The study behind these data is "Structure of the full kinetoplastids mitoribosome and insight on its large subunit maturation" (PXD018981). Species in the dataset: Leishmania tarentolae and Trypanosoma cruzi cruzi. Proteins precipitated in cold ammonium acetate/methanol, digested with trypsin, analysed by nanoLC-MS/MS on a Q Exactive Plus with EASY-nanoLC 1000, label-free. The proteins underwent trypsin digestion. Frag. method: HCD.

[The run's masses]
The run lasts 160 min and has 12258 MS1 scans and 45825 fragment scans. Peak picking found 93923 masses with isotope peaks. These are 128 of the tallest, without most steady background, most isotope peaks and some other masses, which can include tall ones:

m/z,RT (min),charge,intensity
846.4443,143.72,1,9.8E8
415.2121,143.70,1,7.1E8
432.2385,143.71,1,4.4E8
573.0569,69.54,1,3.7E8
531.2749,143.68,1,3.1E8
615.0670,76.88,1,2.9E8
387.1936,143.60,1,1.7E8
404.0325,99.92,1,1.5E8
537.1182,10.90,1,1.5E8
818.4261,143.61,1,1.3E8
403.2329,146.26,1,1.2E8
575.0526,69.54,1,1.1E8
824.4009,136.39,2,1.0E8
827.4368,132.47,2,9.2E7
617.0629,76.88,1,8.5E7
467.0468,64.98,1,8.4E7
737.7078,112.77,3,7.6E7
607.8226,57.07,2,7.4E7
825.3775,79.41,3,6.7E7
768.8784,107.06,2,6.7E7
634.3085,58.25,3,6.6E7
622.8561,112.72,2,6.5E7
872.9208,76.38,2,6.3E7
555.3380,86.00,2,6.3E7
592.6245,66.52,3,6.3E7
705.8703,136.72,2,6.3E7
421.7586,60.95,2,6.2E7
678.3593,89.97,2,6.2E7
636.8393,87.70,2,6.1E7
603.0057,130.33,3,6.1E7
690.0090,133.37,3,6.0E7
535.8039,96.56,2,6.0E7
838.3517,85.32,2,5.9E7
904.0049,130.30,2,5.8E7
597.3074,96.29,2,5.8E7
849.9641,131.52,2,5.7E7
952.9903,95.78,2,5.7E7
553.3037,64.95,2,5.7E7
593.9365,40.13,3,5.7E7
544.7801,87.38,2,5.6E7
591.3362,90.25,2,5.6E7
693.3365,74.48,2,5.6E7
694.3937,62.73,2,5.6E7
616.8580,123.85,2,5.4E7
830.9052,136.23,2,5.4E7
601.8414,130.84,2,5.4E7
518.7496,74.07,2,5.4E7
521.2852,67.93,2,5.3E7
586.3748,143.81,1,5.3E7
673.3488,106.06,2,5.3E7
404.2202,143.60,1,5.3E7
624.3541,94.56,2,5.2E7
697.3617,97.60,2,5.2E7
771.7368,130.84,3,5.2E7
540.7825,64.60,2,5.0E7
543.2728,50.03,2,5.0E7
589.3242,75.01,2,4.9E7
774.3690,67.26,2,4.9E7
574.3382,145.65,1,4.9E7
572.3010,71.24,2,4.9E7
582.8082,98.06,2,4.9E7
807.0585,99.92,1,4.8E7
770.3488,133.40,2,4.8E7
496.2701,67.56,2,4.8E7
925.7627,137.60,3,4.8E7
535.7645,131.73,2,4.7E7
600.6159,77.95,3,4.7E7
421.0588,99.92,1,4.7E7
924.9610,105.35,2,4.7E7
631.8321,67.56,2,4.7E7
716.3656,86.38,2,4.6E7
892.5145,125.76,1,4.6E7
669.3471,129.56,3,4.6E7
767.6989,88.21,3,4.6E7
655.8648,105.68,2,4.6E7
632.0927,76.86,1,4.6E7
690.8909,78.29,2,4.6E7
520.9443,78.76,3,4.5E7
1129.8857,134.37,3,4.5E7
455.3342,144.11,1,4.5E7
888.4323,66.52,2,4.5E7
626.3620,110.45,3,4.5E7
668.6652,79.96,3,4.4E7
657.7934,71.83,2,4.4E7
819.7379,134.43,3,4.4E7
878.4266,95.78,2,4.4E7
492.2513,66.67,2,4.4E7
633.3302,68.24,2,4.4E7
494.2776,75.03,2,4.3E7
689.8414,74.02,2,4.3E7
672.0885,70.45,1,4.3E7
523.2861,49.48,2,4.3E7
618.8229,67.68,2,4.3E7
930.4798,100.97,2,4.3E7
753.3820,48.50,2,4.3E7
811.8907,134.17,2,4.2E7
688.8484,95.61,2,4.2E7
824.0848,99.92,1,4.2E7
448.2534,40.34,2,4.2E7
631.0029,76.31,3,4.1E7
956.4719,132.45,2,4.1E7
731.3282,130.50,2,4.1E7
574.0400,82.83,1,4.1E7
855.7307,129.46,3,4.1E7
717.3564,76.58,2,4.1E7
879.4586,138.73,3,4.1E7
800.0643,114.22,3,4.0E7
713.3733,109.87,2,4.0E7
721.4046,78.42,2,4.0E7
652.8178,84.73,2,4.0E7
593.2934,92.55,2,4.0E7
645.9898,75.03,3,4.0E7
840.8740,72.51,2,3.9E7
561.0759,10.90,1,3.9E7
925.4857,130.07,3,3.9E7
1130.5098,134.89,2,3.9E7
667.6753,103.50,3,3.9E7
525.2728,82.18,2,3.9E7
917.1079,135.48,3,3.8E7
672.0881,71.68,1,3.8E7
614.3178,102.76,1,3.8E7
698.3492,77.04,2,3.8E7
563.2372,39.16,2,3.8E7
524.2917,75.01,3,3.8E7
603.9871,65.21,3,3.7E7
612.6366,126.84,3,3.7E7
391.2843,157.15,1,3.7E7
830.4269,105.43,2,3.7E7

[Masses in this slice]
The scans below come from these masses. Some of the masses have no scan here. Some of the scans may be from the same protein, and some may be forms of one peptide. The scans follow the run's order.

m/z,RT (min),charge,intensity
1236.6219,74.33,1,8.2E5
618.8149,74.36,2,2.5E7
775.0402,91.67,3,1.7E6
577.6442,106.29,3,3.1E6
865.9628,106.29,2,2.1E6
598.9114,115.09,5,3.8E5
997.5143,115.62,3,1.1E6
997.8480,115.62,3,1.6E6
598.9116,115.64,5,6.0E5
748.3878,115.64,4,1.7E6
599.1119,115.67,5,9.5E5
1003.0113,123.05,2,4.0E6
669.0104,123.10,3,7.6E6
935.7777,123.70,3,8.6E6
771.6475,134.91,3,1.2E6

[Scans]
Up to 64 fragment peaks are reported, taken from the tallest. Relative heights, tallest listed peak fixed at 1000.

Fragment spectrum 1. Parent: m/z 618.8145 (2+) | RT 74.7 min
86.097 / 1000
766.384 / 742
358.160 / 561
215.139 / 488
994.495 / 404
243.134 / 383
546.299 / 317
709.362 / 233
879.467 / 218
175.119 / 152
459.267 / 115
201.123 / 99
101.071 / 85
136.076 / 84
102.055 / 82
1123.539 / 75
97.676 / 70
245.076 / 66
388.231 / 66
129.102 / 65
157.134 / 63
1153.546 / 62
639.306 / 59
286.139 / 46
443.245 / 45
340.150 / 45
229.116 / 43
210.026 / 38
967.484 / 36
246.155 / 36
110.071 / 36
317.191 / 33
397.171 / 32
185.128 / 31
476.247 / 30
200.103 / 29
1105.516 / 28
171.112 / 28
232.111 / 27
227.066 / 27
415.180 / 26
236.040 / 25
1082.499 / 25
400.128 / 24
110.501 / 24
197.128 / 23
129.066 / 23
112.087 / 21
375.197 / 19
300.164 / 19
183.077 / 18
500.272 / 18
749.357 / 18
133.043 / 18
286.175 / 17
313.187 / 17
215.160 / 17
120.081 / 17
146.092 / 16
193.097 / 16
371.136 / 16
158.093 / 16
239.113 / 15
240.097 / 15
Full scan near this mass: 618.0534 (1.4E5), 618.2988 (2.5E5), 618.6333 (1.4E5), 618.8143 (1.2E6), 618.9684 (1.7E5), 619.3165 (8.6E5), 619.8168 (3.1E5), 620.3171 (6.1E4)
Sequence: LEDLGYSAAAAR, probability 0.99
Source protein: DNA photolyase, putative (LtaPh_0903600, A0A640K9A1)
Fragment ions: imm L/I at 86.097; y8 at 766.384; b3 at 358.160; a2 at 215.139; y10 at 994.495; b2 at 243.134; y6 at 546.299; y7 at 709.362; y9 at 879.467; y1 at 175.119; y5 at 459.267; internal DL-CO at 201.123; imm Y at 136.076; imm E at 102.055; y11 at 1123.539; internal ED at 245.076; y4 at 388.231; internal DLG at 286.139; b3-H2O at 340.150; internal DL at 229.116; y2 at 246.155; y3 at 317.191; y11-H2O at 1105.516; internal LG at 171.112; internal ED-H2O at 227.066; internal EDLG at 415.180; imm R-NH3 at 112.087; y3-NH3 at 300.164; y8-NH3 at 749.357; y1-NH3 at 158.093

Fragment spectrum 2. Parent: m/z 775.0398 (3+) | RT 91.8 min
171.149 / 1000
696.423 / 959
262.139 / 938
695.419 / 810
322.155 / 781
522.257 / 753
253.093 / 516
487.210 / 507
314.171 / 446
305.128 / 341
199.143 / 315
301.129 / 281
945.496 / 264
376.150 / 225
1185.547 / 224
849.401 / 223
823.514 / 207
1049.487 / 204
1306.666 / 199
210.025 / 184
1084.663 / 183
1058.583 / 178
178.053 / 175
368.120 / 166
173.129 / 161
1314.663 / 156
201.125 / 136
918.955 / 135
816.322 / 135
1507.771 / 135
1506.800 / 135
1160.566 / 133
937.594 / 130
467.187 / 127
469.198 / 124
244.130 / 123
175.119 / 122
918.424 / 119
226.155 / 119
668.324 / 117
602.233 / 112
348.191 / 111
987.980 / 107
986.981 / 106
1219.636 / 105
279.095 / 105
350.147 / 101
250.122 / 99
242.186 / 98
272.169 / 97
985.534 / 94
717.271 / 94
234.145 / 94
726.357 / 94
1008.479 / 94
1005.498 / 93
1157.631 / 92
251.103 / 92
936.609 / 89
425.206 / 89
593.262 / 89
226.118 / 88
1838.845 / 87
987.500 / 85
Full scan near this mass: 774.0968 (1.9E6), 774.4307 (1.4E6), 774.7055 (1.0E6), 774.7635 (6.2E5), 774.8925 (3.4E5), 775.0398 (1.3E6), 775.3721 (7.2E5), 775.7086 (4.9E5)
Sequence: WYHDDVTVSTIRPTEPYDK with an M+1 precursor, probability 0.99
Source protein: DNA photolyase, putative (LtaPh_0903600, A0A640K9A1)
Fragment ions: y2 at 262.139; a2 at 322.155; y4 at 522.257; b3 at 487.210; internal PYD at 376.150; y7 at 849.401; y11 at 1306.666; internal HDD at 368.120; b6 at 816.322; y13 at 1506.800; internal HDDV at 467.187; b3-H2O at 469.198; y2-H2O at 244.130; b4 at 602.233; y17++ at 986.981; y10 at 1219.636; b2 at 350.147; b5 at 717.271; y8 at 1005.498; y3 at 425.206; y8-H2O at 987.500

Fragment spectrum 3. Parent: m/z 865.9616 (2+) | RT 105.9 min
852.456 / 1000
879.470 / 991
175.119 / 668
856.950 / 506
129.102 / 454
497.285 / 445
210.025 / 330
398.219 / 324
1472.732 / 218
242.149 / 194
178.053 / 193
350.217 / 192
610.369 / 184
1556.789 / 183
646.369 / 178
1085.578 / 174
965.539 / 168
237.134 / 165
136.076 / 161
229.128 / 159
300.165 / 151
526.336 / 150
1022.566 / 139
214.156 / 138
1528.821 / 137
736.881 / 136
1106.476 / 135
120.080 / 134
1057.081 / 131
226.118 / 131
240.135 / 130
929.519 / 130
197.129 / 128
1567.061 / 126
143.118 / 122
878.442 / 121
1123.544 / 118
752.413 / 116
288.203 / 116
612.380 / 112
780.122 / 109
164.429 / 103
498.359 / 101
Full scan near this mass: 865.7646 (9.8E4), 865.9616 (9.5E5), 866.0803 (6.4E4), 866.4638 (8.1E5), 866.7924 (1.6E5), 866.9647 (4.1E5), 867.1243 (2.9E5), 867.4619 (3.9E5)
Against scan 1, this peptide measures about 494.29 Da heavier. The peaks in common include scan 1's y1, y9 and y11. Shifted by that mass: that scan's b3 to 852.456 (b8 here).
Sequence: GALPRLEDLGYSAAAAR, probability 0.90
Source protein: DNA photolyase, putative (LtaPh_0903600, A0A640K9A1)
Fragment ions: b8 at 852.456; y9 at 879.470; y1 at 175.119; parent-H2O++ at 856.950; y14-NH3 at 1472.732; b3 at 242.149; b16 at 1556.789; b9 at 965.539; imm Y at 136.076; y2-NH3 at 229.128; y3-NH3 at 300.165; b10 at 1022.566; a3 at 214.156; y14-NH3++ at 736.881; y11 at 1123.544

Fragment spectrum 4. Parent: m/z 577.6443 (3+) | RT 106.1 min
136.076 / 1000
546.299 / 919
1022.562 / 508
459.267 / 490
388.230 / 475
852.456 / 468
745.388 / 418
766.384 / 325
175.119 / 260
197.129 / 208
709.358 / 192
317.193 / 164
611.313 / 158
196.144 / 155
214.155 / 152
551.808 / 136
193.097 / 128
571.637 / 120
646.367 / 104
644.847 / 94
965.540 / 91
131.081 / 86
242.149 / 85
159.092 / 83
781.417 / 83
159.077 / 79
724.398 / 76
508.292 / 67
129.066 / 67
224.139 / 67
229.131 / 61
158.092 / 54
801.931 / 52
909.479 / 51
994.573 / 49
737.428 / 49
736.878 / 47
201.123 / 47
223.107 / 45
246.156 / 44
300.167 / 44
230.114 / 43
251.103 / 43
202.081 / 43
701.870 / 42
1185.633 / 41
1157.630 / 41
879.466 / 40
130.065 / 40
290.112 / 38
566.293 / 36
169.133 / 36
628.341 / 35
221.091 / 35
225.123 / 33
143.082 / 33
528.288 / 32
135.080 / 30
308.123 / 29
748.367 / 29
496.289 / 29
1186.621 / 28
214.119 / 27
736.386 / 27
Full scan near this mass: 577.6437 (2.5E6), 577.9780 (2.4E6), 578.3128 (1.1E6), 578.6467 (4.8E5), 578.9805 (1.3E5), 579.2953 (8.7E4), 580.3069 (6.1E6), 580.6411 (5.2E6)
Same neutral mass as scan 3, at another charge and at about the same time. The peaks in common include that scan's b3, b8, b9, b10, y1 and y9.
Sequence: GALPRLEDLGYSAAAAR, probability 0.99
Source protein: DNA photolyase, putative (LtaPh_0903600, A0A640K9A1)
Fragment ions: imm Y at 136.076; y6 at 546.299; b10 at 1022.562; y5 at 459.267; y4 at 388.230; b8 at 852.456; y14++ at 745.388; y8 at 766.384; y1 at 175.119; y7 at 709.358; y3 at 317.193; internal PRLED at 611.313; a3 at 214.155; internal GY-CO at 193.097; parent-H2O+++ at 571.637; b9 at 965.540; internal SA-CO at 131.081; b3 at 242.149; internal SA at 159.077; internal PRLEDL at 724.398; b2 at 129.066; b3-H2O at 224.139; y2-NH3 at 229.131; y1-NH3 at 158.092; y15++ at 801.931; a10 at 994.573; b7 at 737.428; y14-NH3++ at 736.878; internal YS-CO at 223.107; y2 at 246.156; y3-NH3 at 300.167; internal SAA at 230.114; internal YS at 251.103; b11 at 1185.633; a11 at 1157.630; y9 at 879.466; internal GYS-H2O at 290.112; internal GY at 221.091; internal AA at 143.082; y6-H2O at 528.288; internal GYS at 308.123; y8-H2O at 748.367; internal PRLE at 496.289; internal AAA at 214.119; y14-H2O++ at 736.386

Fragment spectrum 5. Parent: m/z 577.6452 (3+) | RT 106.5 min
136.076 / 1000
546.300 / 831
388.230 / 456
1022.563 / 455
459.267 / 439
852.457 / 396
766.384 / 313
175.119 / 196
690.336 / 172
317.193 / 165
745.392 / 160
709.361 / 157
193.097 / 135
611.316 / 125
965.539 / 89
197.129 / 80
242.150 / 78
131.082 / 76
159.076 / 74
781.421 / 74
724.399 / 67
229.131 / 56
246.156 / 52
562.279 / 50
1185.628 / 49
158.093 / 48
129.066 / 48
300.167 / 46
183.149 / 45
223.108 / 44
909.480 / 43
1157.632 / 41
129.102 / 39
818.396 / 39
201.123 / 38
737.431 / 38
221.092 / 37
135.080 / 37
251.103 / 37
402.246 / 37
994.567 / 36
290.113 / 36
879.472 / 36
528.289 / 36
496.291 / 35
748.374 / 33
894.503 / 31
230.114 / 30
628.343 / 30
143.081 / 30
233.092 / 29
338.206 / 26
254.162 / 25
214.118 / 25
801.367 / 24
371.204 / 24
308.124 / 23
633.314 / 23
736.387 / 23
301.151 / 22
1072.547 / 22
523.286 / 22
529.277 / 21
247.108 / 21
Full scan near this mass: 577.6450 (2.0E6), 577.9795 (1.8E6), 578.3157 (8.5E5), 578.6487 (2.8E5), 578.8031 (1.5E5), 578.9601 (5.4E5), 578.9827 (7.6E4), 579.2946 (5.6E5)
Same precursor as scan 4 and at about the same time. Recurring here: scan 4's y3, y4, y5, y6, y7, y8, y9 and y14++.
Sequence: GALPRLEDLGYSAAAAR, probability 0.99
Source protein: DNA photolyase, putative (LtaPh_0903600, A0A640K9A1)
Fragment ions: imm Y at 136.076; y6 at 546.300; y4 at 388.230; b10 at 1022.563; y5 at 459.267; b8 at 852.457; y8 at 766.384; y1 at 175.119; y3 at 317.193; y14++ at 745.392; y7 at 709.361; internal GY-CO at 193.097; internal PRLED at 611.316; b9 at 965.539; b3 at 242.150; internal SA-CO at 131.082; internal SA at 159.076; internal PRLEDL at 724.399; y2-NH3 at 229.131; y2 at 246.156; y11++ at 562.279; b11 at 1185.628; y1-NH3 at 158.093; b2 at 129.066; y3-NH3 at 300.167; internal YS-CO at 223.108; a11 at 1157.632; b7 at 737.431; internal GY at 221.092; internal YS at 251.103; a10 at 994.567; internal GYS-H2O at 290.113; y9 at 879.472; y6-H2O at 528.289; internal PRLE at 496.291; y8-H2O at 748.374; internal SAA at 230.114; internal AA at 143.081; internal YS-H2O at 233.092; internal PR at 254.162; internal AAA at 214.118; y4-NH3 at 371.204; internal GYS at 308.124; y14-H2O++ at 736.387; internal SAAA at 301.151; y6-NH3 at 529.277

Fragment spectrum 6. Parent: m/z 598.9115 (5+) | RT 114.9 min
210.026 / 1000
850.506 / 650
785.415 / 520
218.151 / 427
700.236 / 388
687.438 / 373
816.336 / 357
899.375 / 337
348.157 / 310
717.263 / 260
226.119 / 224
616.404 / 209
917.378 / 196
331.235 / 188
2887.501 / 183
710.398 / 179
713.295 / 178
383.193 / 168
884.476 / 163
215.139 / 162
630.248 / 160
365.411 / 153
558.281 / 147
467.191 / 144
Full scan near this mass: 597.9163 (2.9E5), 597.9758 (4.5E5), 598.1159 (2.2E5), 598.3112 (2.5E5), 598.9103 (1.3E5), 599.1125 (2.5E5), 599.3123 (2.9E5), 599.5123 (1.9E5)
Sequence: WYHDDVTVSTIRPTEPYDKATALLAK, probability 0.90
Source protein: DNA photolyase, putative (LtaPh_0903600, A0A640K9A1)
Fragment ions: y2 at 218.151; y7 at 687.438; b6 at 816.336; b7-H2O at 899.375; b5 at 717.263; y6 at 616.404; b7 at 917.378; y3 at 331.235; internal HDDV at 467.191

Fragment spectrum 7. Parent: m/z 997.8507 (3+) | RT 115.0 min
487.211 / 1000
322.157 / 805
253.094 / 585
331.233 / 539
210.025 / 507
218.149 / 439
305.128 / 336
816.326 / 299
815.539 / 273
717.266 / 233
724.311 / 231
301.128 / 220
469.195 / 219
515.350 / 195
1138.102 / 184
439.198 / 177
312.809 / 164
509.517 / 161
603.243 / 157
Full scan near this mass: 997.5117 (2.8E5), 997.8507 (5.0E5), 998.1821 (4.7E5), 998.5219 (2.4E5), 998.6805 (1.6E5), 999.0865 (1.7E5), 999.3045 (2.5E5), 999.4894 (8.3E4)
Sequence: WYHDDVTVSTIRPTEPYDKATALLAK with an M+1 precursor, probability 0.90
Source protein: DNA photolyase, putative (LtaPh_0903600, A0A640K9A1)
Fragment ions: b3 at 487.211; a2 at 322.157; internal HD at 253.094; y3 at 331.233; y2 at 218.149; b6 at 816.326; y8 at 815.539; b5 at 717.266; internal YH at 301.128; b3-H2O at 469.195; y5 at 515.350

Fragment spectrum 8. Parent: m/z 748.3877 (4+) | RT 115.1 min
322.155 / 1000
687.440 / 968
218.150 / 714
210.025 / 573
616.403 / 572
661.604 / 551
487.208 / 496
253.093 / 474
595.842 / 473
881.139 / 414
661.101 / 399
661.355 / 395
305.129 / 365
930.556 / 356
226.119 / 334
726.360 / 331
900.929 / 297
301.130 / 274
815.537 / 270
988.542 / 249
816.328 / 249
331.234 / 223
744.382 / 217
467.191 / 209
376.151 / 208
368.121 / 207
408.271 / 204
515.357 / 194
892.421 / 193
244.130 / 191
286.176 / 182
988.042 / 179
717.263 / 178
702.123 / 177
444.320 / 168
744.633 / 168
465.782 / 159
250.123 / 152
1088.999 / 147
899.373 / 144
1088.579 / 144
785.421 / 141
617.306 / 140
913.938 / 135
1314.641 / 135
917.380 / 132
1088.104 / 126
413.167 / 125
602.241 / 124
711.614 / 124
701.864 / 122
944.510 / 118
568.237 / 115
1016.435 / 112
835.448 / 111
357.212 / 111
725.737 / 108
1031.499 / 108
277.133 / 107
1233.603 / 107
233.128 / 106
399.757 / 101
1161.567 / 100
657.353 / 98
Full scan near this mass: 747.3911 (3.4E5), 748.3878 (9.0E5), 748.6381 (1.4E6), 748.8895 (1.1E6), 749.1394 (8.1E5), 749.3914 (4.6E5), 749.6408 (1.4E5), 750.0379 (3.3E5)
The same neutral mass as scan 6, at another charge and at about the same time. The peaks in common include scan 6's b5, b6, b7, y2, y3, y6 and y7.
Sequence: WYHDDVTVSTIRPTEPYDKATALLAK, probability 0.99
Source protein: DNA photolyase, putative (LtaPh_0903600, A0A640K9A1)
Fragment ions: a2 at 322.155; y7 at 687.440; y2 at 218.150; y6 at 616.403; y24++++ 13C2 at 661.604; b3 at 487.208; internal HD at 253.093; y11++ at 595.842; y24+++ at 881.139; y24++++ at 661.101; y24++++ 13C at 661.355; y9 at 930.556; b15++ at 900.929; internal YH at 301.130; y8 at 815.537; y18++ 13C at 988.542; b6 at 816.328; y3 at 331.234; internal HDDV at 467.191; internal PYD at 376.151; internal HDD at 368.121; y8++ at 408.271; y5 at 515.357; b15-NH3++ at 892.421; internal DK at 244.130; internal TAL at 286.176; y18++ at 988.042; b5 at 717.263; y4 at 444.320; y9++ at 465.782; b7-H2O at 899.373; b7 at 917.380; y20++ at 1088.104; b4 at 602.241; y25++++ at 701.864; b8 at 1016.435; y23+++ at 835.448; internal ATAL at 357.212; y20+++ at 725.737; y8-NH3++ at 399.757

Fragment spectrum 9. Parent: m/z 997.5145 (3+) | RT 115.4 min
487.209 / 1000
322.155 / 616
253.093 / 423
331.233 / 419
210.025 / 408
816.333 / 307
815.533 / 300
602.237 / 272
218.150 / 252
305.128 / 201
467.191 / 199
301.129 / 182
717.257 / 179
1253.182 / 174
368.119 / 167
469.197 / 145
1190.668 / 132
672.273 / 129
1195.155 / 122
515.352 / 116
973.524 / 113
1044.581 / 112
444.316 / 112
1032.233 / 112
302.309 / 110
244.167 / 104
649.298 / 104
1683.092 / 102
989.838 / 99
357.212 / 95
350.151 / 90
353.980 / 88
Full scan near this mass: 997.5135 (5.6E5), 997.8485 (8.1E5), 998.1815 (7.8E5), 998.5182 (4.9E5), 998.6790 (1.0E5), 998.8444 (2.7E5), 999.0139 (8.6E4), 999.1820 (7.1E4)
Same neutral mass as scan 8, at another charge and at about the same time. Recurring here: that scan's b4, b5, b6, y2, y3, y4, y5 and y8.
Sequence: WYHDDVTVSTIRPTEPYDKATALLAK, probability 0.90
Source protein: DNA photolyase, putative (LtaPh_0903600, A0A640K9A1)
Fragment ions: b3 at 487.209; a2 at 322.155; internal HD at 253.093; y3 at 331.233; b6 at 816.333; y8 at 815.533; b4 at 602.237; y2 at 218.150; internal HDDV at 467.191; internal YH at 301.129; b5 at 717.257; internal HDD at 368.119; b3-H2O at 469.197; y11 at 1190.668; y22++ at 1195.155; y5 at 515.352; y4 at 444.316; internal ATAL at 357.212; b2 at 350.151

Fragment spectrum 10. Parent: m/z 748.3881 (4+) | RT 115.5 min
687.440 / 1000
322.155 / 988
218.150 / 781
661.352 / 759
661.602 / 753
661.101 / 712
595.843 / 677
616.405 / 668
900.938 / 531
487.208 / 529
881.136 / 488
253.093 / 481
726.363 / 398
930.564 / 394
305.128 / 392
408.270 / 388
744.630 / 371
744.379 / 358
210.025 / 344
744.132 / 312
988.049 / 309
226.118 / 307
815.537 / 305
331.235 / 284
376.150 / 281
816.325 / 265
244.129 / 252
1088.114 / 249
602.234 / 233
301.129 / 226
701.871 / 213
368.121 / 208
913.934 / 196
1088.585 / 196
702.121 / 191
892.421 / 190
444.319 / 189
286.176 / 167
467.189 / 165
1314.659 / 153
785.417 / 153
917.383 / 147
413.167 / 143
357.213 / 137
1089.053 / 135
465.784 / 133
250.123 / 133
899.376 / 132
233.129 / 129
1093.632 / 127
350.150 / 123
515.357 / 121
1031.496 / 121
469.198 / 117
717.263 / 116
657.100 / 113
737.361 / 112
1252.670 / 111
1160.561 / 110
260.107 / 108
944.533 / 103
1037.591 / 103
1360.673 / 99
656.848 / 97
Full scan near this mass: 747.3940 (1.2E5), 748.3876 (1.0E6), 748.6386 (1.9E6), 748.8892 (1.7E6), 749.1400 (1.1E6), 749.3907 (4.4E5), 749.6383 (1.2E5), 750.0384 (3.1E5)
Same precursor as scan 8 and at about the same time. The peaks in common include that scan's y9, y9++, y11++, y18++, y20++, y24+++, y24++++ and y25++++.
Sequence: WYHDDVTVSTIRPTEPYDKATALLAK, probability 0.99
Source protein: DNA photolyase, putative (LtaPh_0903600, A0A640K9A1)
Fragment ions: y7 at 687.440; a2 at 322.155; y2 at 218.150; y24++++ 13C at 661.352; y24++++ 13C2 at 661.602; y24++++ at 661.101; y11++ at 595.843; y6 at 616.405; b15++ at 900.938; b3 at 487.208; y24+++ at 881.136; internal HD at 253.093; y9 at 930.564; y8++ at 408.270; parent-NH3++++ 13C2 at 744.630; parent-NH3++++ 13C at 744.379; parent-NH3++++ at 744.132; y18++ at 988.049; y8 at 815.537; y3 at 331.235; internal PYD at 376.150; b6 at 816.325; internal DK at 244.129; y20++ at 1088.114; b4 at 602.234; internal YH at 301.129; y25++++ at 701.871; internal HDD at 368.121; y25++++ 13C at 702.121; b15-NH3++ at 892.421; y4 at 444.319; internal TAL at 286.176; internal HDDV at 467.189; b7 at 917.383; internal ATAL at 357.213; y9++ at 465.784; b7-H2O at 899.376; y10 at 1093.632; b2 at 350.150; y5 at 515.357; b3-H2O at 469.198; b5 at 717.263; b12++ at 737.361; y23++ at 1252.670; y17++ at 944.533; y19++ at 1037.591

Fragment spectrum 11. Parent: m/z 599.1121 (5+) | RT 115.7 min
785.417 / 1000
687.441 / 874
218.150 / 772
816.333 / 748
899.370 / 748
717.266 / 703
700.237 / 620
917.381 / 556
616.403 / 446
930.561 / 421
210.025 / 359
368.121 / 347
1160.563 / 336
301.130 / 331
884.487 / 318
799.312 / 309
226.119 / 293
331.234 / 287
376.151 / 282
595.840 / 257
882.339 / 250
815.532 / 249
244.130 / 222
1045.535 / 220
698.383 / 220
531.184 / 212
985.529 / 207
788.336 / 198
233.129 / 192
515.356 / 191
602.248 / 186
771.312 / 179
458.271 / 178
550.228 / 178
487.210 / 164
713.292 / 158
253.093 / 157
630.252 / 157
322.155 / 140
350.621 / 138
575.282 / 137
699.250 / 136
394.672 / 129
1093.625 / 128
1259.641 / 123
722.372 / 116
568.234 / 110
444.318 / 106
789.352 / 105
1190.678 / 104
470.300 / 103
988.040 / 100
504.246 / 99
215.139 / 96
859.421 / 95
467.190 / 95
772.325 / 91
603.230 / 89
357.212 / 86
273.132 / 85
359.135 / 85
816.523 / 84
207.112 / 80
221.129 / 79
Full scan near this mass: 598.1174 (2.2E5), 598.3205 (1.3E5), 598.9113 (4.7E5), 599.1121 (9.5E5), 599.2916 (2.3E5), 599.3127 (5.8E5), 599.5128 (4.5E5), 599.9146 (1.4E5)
Sequence: WYHDDVTVSTIRPTEPYDKATALLAK with an M+1 precursor, probability 0.99
Source protein: DNA photolyase, putative (LtaPh_0903600, A0A640K9A1)
Fragment ions: y7 at 687.441; y2 at 218.150; b6 at 816.333; b7-H2O at 899.370; b5 at 717.266; b7 at 917.381; y6 at 616.403; y9 at 930.561; internal HDD at 368.121; internal YH at 301.130; y3 at 331.234; internal PYD at 376.151; y11++ at 595.840; y8 at 815.532; internal DK at 244.130; internal YHDD at 531.184; a6 at 788.336; y5 at 515.356; internal STIR at 458.271; b3 at 487.210; internal HD at 253.093; a2 at 322.155; internal PYDKA at 575.282; b5-H2O at 699.250; y10 at 1093.625; y4 at 444.318; y11 at 1190.678; y18++ at 988.040; internal PYDK at 504.246; internal TI at 215.139; internal HDDV at 467.190; internal ATAL at 357.212; internal YH-CO at 273.132; b5++ at 359.135

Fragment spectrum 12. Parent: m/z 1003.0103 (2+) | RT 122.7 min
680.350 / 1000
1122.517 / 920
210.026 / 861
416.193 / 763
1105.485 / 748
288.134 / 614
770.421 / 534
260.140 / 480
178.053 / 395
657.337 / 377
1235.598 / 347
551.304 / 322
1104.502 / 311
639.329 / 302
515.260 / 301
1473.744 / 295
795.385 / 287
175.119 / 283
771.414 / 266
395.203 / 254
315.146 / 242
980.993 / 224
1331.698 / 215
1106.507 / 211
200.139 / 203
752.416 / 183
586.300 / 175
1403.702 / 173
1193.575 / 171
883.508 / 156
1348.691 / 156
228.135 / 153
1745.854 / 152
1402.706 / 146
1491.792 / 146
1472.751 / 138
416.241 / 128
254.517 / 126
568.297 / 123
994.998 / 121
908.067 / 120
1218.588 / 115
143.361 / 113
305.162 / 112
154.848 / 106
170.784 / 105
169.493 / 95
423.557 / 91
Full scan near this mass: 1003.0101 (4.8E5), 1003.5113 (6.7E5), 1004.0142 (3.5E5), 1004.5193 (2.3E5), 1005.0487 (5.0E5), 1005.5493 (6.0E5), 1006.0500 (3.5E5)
Sequence: TWQVAALLPTEDERYGR, probability 0.99
Source protein: DNA photolyase, putative (LtaPh_0903600, A0A640K9A1)
Fragment ions: y5 at 680.350; y9 at 1122.517; b3 at 416.193; y9-NH3 at 1105.485; b2 at 288.134; b7 at 770.421; a2 at 260.140; b6 at 657.337; y10 at 1235.598; y4 at 551.304; y9-H2O at 1104.502; b6-H2O at 639.329; b4 at 515.260; y13-NH3 at 1473.744; y1 at 175.119; y3 at 395.203; internal WQ at 315.146; internal QV-CO at 200.139; b7-H2O at 752.416; b5 at 586.300; y12-NH3 13C at 1403.702; b8 at 883.508; y11 at 1348.691; internal QV at 228.135; y12-NH3 at 1402.706; y13-H2O at 1472.751; y10-NH3 at 1218.588

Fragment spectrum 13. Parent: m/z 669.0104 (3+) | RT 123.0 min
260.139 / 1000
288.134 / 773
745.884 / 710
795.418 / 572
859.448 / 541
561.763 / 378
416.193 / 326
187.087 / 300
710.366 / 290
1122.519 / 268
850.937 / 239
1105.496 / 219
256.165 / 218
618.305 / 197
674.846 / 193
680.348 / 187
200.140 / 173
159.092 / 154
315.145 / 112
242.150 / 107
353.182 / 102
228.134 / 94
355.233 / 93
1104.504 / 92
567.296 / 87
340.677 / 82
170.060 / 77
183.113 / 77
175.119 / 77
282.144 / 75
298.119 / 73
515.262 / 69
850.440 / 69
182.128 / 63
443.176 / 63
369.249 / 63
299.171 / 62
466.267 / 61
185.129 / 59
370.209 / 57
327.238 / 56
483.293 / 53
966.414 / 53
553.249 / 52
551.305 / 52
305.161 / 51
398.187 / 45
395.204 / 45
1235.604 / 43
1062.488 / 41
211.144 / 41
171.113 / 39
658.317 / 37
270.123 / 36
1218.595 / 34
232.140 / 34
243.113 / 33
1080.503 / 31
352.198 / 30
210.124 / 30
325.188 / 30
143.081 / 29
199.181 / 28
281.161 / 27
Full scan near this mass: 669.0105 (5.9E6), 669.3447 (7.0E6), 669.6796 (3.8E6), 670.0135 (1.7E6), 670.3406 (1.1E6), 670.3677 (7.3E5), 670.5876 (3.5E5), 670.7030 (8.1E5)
The same neutral mass as scan 12, at another charge and at about the same time. Recurring here: that scan's b3, b4, y1, y3, y4, y5, y9 and y10.
Sequence: TWQVAALLPTEDERYGR, probability 0.99
Source protein: DNA photolyase, putative (LtaPh_0903600, A0A640K9A1)
Fragment ions: a2 at 260.139; b2 at 288.134; y13++ at 745.884; y14++ at 795.418; y15++ at 859.448; y9++ at 561.763; b3 at 416.193; y12++ at 710.366; y9 at 1122.519; y15-NH3++ at 850.937; y9-NH3 at 1105.496; internal AAL at 256.165; y10++ at 618.305; y11++ at 674.846; y5 at 680.348; internal QV-CO at 200.140; imm W at 159.092; internal WQ at 315.145; internal VAA at 242.150; internal QV at 228.134; internal VAAL at 355.233; y9-H2O at 1104.504; y5++ at 340.677; y1 at 175.119; b4 at 515.262; y15-H2O++ at 850.440; internal PTED at 443.176; internal AALL at 369.249; internal QVA at 299.171; internal AL at 185.129; internal QVAA at 370.209; y9-NH3++ at 553.249; y4 at 551.305; y6++ at 398.187; y3 at 395.204; y10 at 1235.604; internal LP at 211.144; internal VA at 171.113; b2-H2O at 270.123; y2 at 232.140; internal AA at 143.081

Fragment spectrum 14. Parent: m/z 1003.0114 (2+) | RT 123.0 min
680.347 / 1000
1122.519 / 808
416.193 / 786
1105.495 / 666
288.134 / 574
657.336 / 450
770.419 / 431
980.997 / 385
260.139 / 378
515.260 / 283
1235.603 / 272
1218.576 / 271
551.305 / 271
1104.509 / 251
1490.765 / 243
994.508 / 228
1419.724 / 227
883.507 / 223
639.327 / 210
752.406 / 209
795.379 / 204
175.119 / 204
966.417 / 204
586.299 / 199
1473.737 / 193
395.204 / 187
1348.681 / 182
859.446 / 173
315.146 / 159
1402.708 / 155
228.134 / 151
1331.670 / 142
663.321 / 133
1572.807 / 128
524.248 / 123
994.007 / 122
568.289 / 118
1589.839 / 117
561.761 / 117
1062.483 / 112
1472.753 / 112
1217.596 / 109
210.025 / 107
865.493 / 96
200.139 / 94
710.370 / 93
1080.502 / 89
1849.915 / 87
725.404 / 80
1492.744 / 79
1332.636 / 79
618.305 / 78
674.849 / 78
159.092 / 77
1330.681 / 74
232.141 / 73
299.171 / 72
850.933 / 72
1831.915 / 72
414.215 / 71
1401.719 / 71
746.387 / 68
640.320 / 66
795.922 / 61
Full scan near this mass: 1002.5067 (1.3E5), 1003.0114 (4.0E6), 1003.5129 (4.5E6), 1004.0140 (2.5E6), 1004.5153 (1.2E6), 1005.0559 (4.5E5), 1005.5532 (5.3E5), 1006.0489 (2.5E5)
The same neutral mass as scan 13, in a different charge state and at about the same time. The peaks in common include scan 13's y5, y9, y9++, y10, y10++, y11++, y12++ and y15++.
Sequence: TWQVAALLPTEDERYGR, probability 0.99
Source protein: DNA photolyase, putative (LtaPh_0903600, A0A640K9A1)
Fragment ions: y5 at 680.347; y9 at 1122.519; b3 at 416.193; y9-NH3 at 1105.495; b2 at 288.134; b6 at 657.336; b7 at 770.419; a2 at 260.139; b4 at 515.260; y10 at 1235.603; y10-NH3 at 1218.576; y4 at 551.305; y9-H2O at 1104.509; y13 at 1490.765; parent-H2O++ 13C at 994.508; y12 at 1419.724; b8 at 883.507; b6-H2O at 639.327; b7-H2O at 752.406; y6 at 795.379; y1 at 175.119; b5 at 586.299; y13-NH3 at 1473.737; y3 at 395.204; y11 at 1348.681; y15++ at 859.446; internal WQ at 315.146; y12-NH3 at 1402.708; internal QV at 228.134; y11-NH3 at 1331.670; y5-NH3 at 663.321; y14-NH3 at 1572.807; parent-H2O++ at 994.007; b5-H2O at 568.289; y14 at 1589.839; y9++ at 561.761; y13-H2O at 1472.753; y10-H2O at 1217.596; b8-H2O at 865.493; internal QV-CO at 200.139; y12++ at 710.370; y10++ at 618.305; y11++ at 674.849; imm W at 159.092; y11-H2O at 1330.681; y2 at 232.141; internal QVA at 299.171; y15-NH3++ at 850.933; internal WQV at 414.215; y12-H2O at 1401.719

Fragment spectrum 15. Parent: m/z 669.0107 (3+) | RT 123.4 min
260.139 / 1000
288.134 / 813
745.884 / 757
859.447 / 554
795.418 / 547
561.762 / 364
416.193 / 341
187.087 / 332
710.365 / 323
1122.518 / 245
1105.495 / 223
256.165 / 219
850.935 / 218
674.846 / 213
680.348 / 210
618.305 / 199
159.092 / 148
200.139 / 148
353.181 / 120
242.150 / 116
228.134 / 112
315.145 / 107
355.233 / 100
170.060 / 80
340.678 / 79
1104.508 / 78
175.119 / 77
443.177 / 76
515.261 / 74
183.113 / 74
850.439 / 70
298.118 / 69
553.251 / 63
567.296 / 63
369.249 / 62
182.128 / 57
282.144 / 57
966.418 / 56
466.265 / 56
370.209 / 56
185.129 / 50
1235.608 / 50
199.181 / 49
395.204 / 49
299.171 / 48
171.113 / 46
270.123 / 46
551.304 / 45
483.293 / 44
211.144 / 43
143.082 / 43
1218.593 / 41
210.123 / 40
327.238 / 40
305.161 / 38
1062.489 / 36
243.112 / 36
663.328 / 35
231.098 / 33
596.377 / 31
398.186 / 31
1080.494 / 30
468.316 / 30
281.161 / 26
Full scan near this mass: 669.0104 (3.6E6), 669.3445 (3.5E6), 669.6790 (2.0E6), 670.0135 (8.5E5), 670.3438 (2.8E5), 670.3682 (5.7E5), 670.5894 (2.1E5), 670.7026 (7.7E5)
Same precursor as scan 13 and at about the same time. The peaks in common include that scan's y9++, y10, y10++, y11++, y12++, y13++, y14++ and y15++.
Sequence: TWQVAALLPTEDERYGR, probability 0.99
Source protein: DNA photolyase, putative (LtaPh_0903600, A0A640K9A1)
Fragment ions: a2 at 260.139; b2 at 288.134; y13++ at 745.884; y15++ at 859.447; y14++ at 795.418; y9++ at 561.762; b3 at 416.193; y12++ at 710.365; y9 at 1122.518; y9-NH3 at 1105.495; internal AAL at 256.165; y15-NH3++ at 850.935; y11++ at 674.846; y5 at 680.348; y10++ at 618.305; imm W at 159.092; internal QV-CO at 200.139; internal VAA at 242.150; internal QV at 228.134; internal WQ at 315.145; internal VAAL at 355.233; y5++ at 340.678; y9-H2O at 1104.508; y1 at 175.119; internal PTED at 443.177; b4 at 515.261; y15-H2O++ at 850.439; y9-NH3++ at 553.251; internal AALL at 369.249; internal QVAA at 370.209; internal AL at 185.129; y10 at 1235.608; y3 at 395.204; internal QVA at 299.171; internal VA at 171.113; b2-H2O at 270.123; y4 at 551.304; internal LP at 211.144; internal AA at 143.082; parent-NH3+++ at 663.328; internal TE at 231.098; y6++ at 398.186

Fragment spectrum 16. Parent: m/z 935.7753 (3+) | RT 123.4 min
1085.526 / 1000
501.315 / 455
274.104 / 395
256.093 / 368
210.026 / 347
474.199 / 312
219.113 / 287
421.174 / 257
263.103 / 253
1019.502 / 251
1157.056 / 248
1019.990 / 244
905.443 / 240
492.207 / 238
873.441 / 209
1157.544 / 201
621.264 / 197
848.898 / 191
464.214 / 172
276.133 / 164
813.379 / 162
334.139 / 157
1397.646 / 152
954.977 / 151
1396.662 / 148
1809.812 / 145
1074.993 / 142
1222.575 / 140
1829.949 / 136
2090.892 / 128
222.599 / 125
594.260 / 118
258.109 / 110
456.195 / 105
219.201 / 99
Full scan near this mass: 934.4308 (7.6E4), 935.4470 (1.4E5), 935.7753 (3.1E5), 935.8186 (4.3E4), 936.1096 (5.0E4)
Sequence: GTDFAFQEVIATQSSHPDAGEDAALAR with an M+1 precursor, probability 0.98
Source protein: DNA photolyase, putative (LtaPh_0903600, A0A640K9A1)
Fragment ions: y11 at 1085.526; y5 at 501.315; b3 at 274.104; b3-H2O at 256.093; b5-H2O at 474.199; internal FA at 219.113; b4 at 421.174; internal DF at 263.103; y20++ at 1019.502; y22++ at 1157.056; y18++ at 905.443; b5 at 492.207; y9 at 873.441; b6-H2O at 621.264; y17++ at 848.898; a5 at 464.214; internal FQ at 276.133; y16++ at 813.379; internal DFA at 334.139; y19++ at 954.977; y14 at 1396.662; y12 at 1222.575; internal QE at 258.109

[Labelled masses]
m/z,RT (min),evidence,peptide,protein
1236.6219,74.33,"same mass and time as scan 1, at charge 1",LEDLGYSAAAAR,"DNA photolyase, putative (A0A640K9A1)"
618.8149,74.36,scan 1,LEDLGYSAAAAR,"DNA photolyase, putative (A0A640K9A1)"
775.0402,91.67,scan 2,WYHDDVTVSTIRPTEPYDK with an M+1 precursor,"DNA photolyase, putative (A0A640K9A1)"
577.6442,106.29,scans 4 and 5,GALPRLEDLGYSAAAAR,"DNA photolyase, putative (A0A640K9A1)"
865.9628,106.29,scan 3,GALPRLEDLGYSAAAAR,"DNA photolyase, putative (A0A640K9A1)"
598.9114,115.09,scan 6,WYHDDVTVSTIRPTEPYDKATALLAK,"DNA photolyase, putative (A0A640K9A1)"
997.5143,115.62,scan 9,WYHDDVTVSTIRPTEPYDKATALLAK,"DNA photolyase, putative (A0A640K9A1)"
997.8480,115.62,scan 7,WYHDDVTVSTIRPTEPYDKATALLAK with an M+1 precursor,"DNA photolyase, putative (A0A640K9A1)"
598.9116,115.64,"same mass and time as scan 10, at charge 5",WYHDDVTVSTIRPTEPYDKATALLAK,"DNA photolyase, putative (A0A640K9A1)"
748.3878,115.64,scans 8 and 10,WYHDDVTVSTIRPTEPYDKATALLAK,"DNA photolyase, putative (A0A640K9A1)"
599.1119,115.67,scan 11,WYHDDVTVSTIRPTEPYDKATALLAK with an M+1 precursor,"DNA photolyase, putative (A0A640K9A1)"
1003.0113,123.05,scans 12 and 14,TWQVAALLPTEDERYGR,"DNA photolyase, putative (A0A640K9A1)"
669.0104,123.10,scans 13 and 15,TWQVAALLPTEDERYGR,"DNA photolyase, putative (A0A640K9A1)"
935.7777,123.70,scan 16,GTDFAFQEVIATQSSHPDAGEDAALAR with an M+1 precursor,"DNA photolyase, putative (A0A640K9A1)"
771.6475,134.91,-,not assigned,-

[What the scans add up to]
- Scans 1, 2, 3, 4, 5, 6, 7, 8, 9, 10, 11, 12, 13, 14, 15 and 16: 6 peptides of DNA photolyase, putative (LtaPh_0903600, A0A640K9A1). These scans cover residues 613-638, 642-658 and 666-709 of its 1078 residues.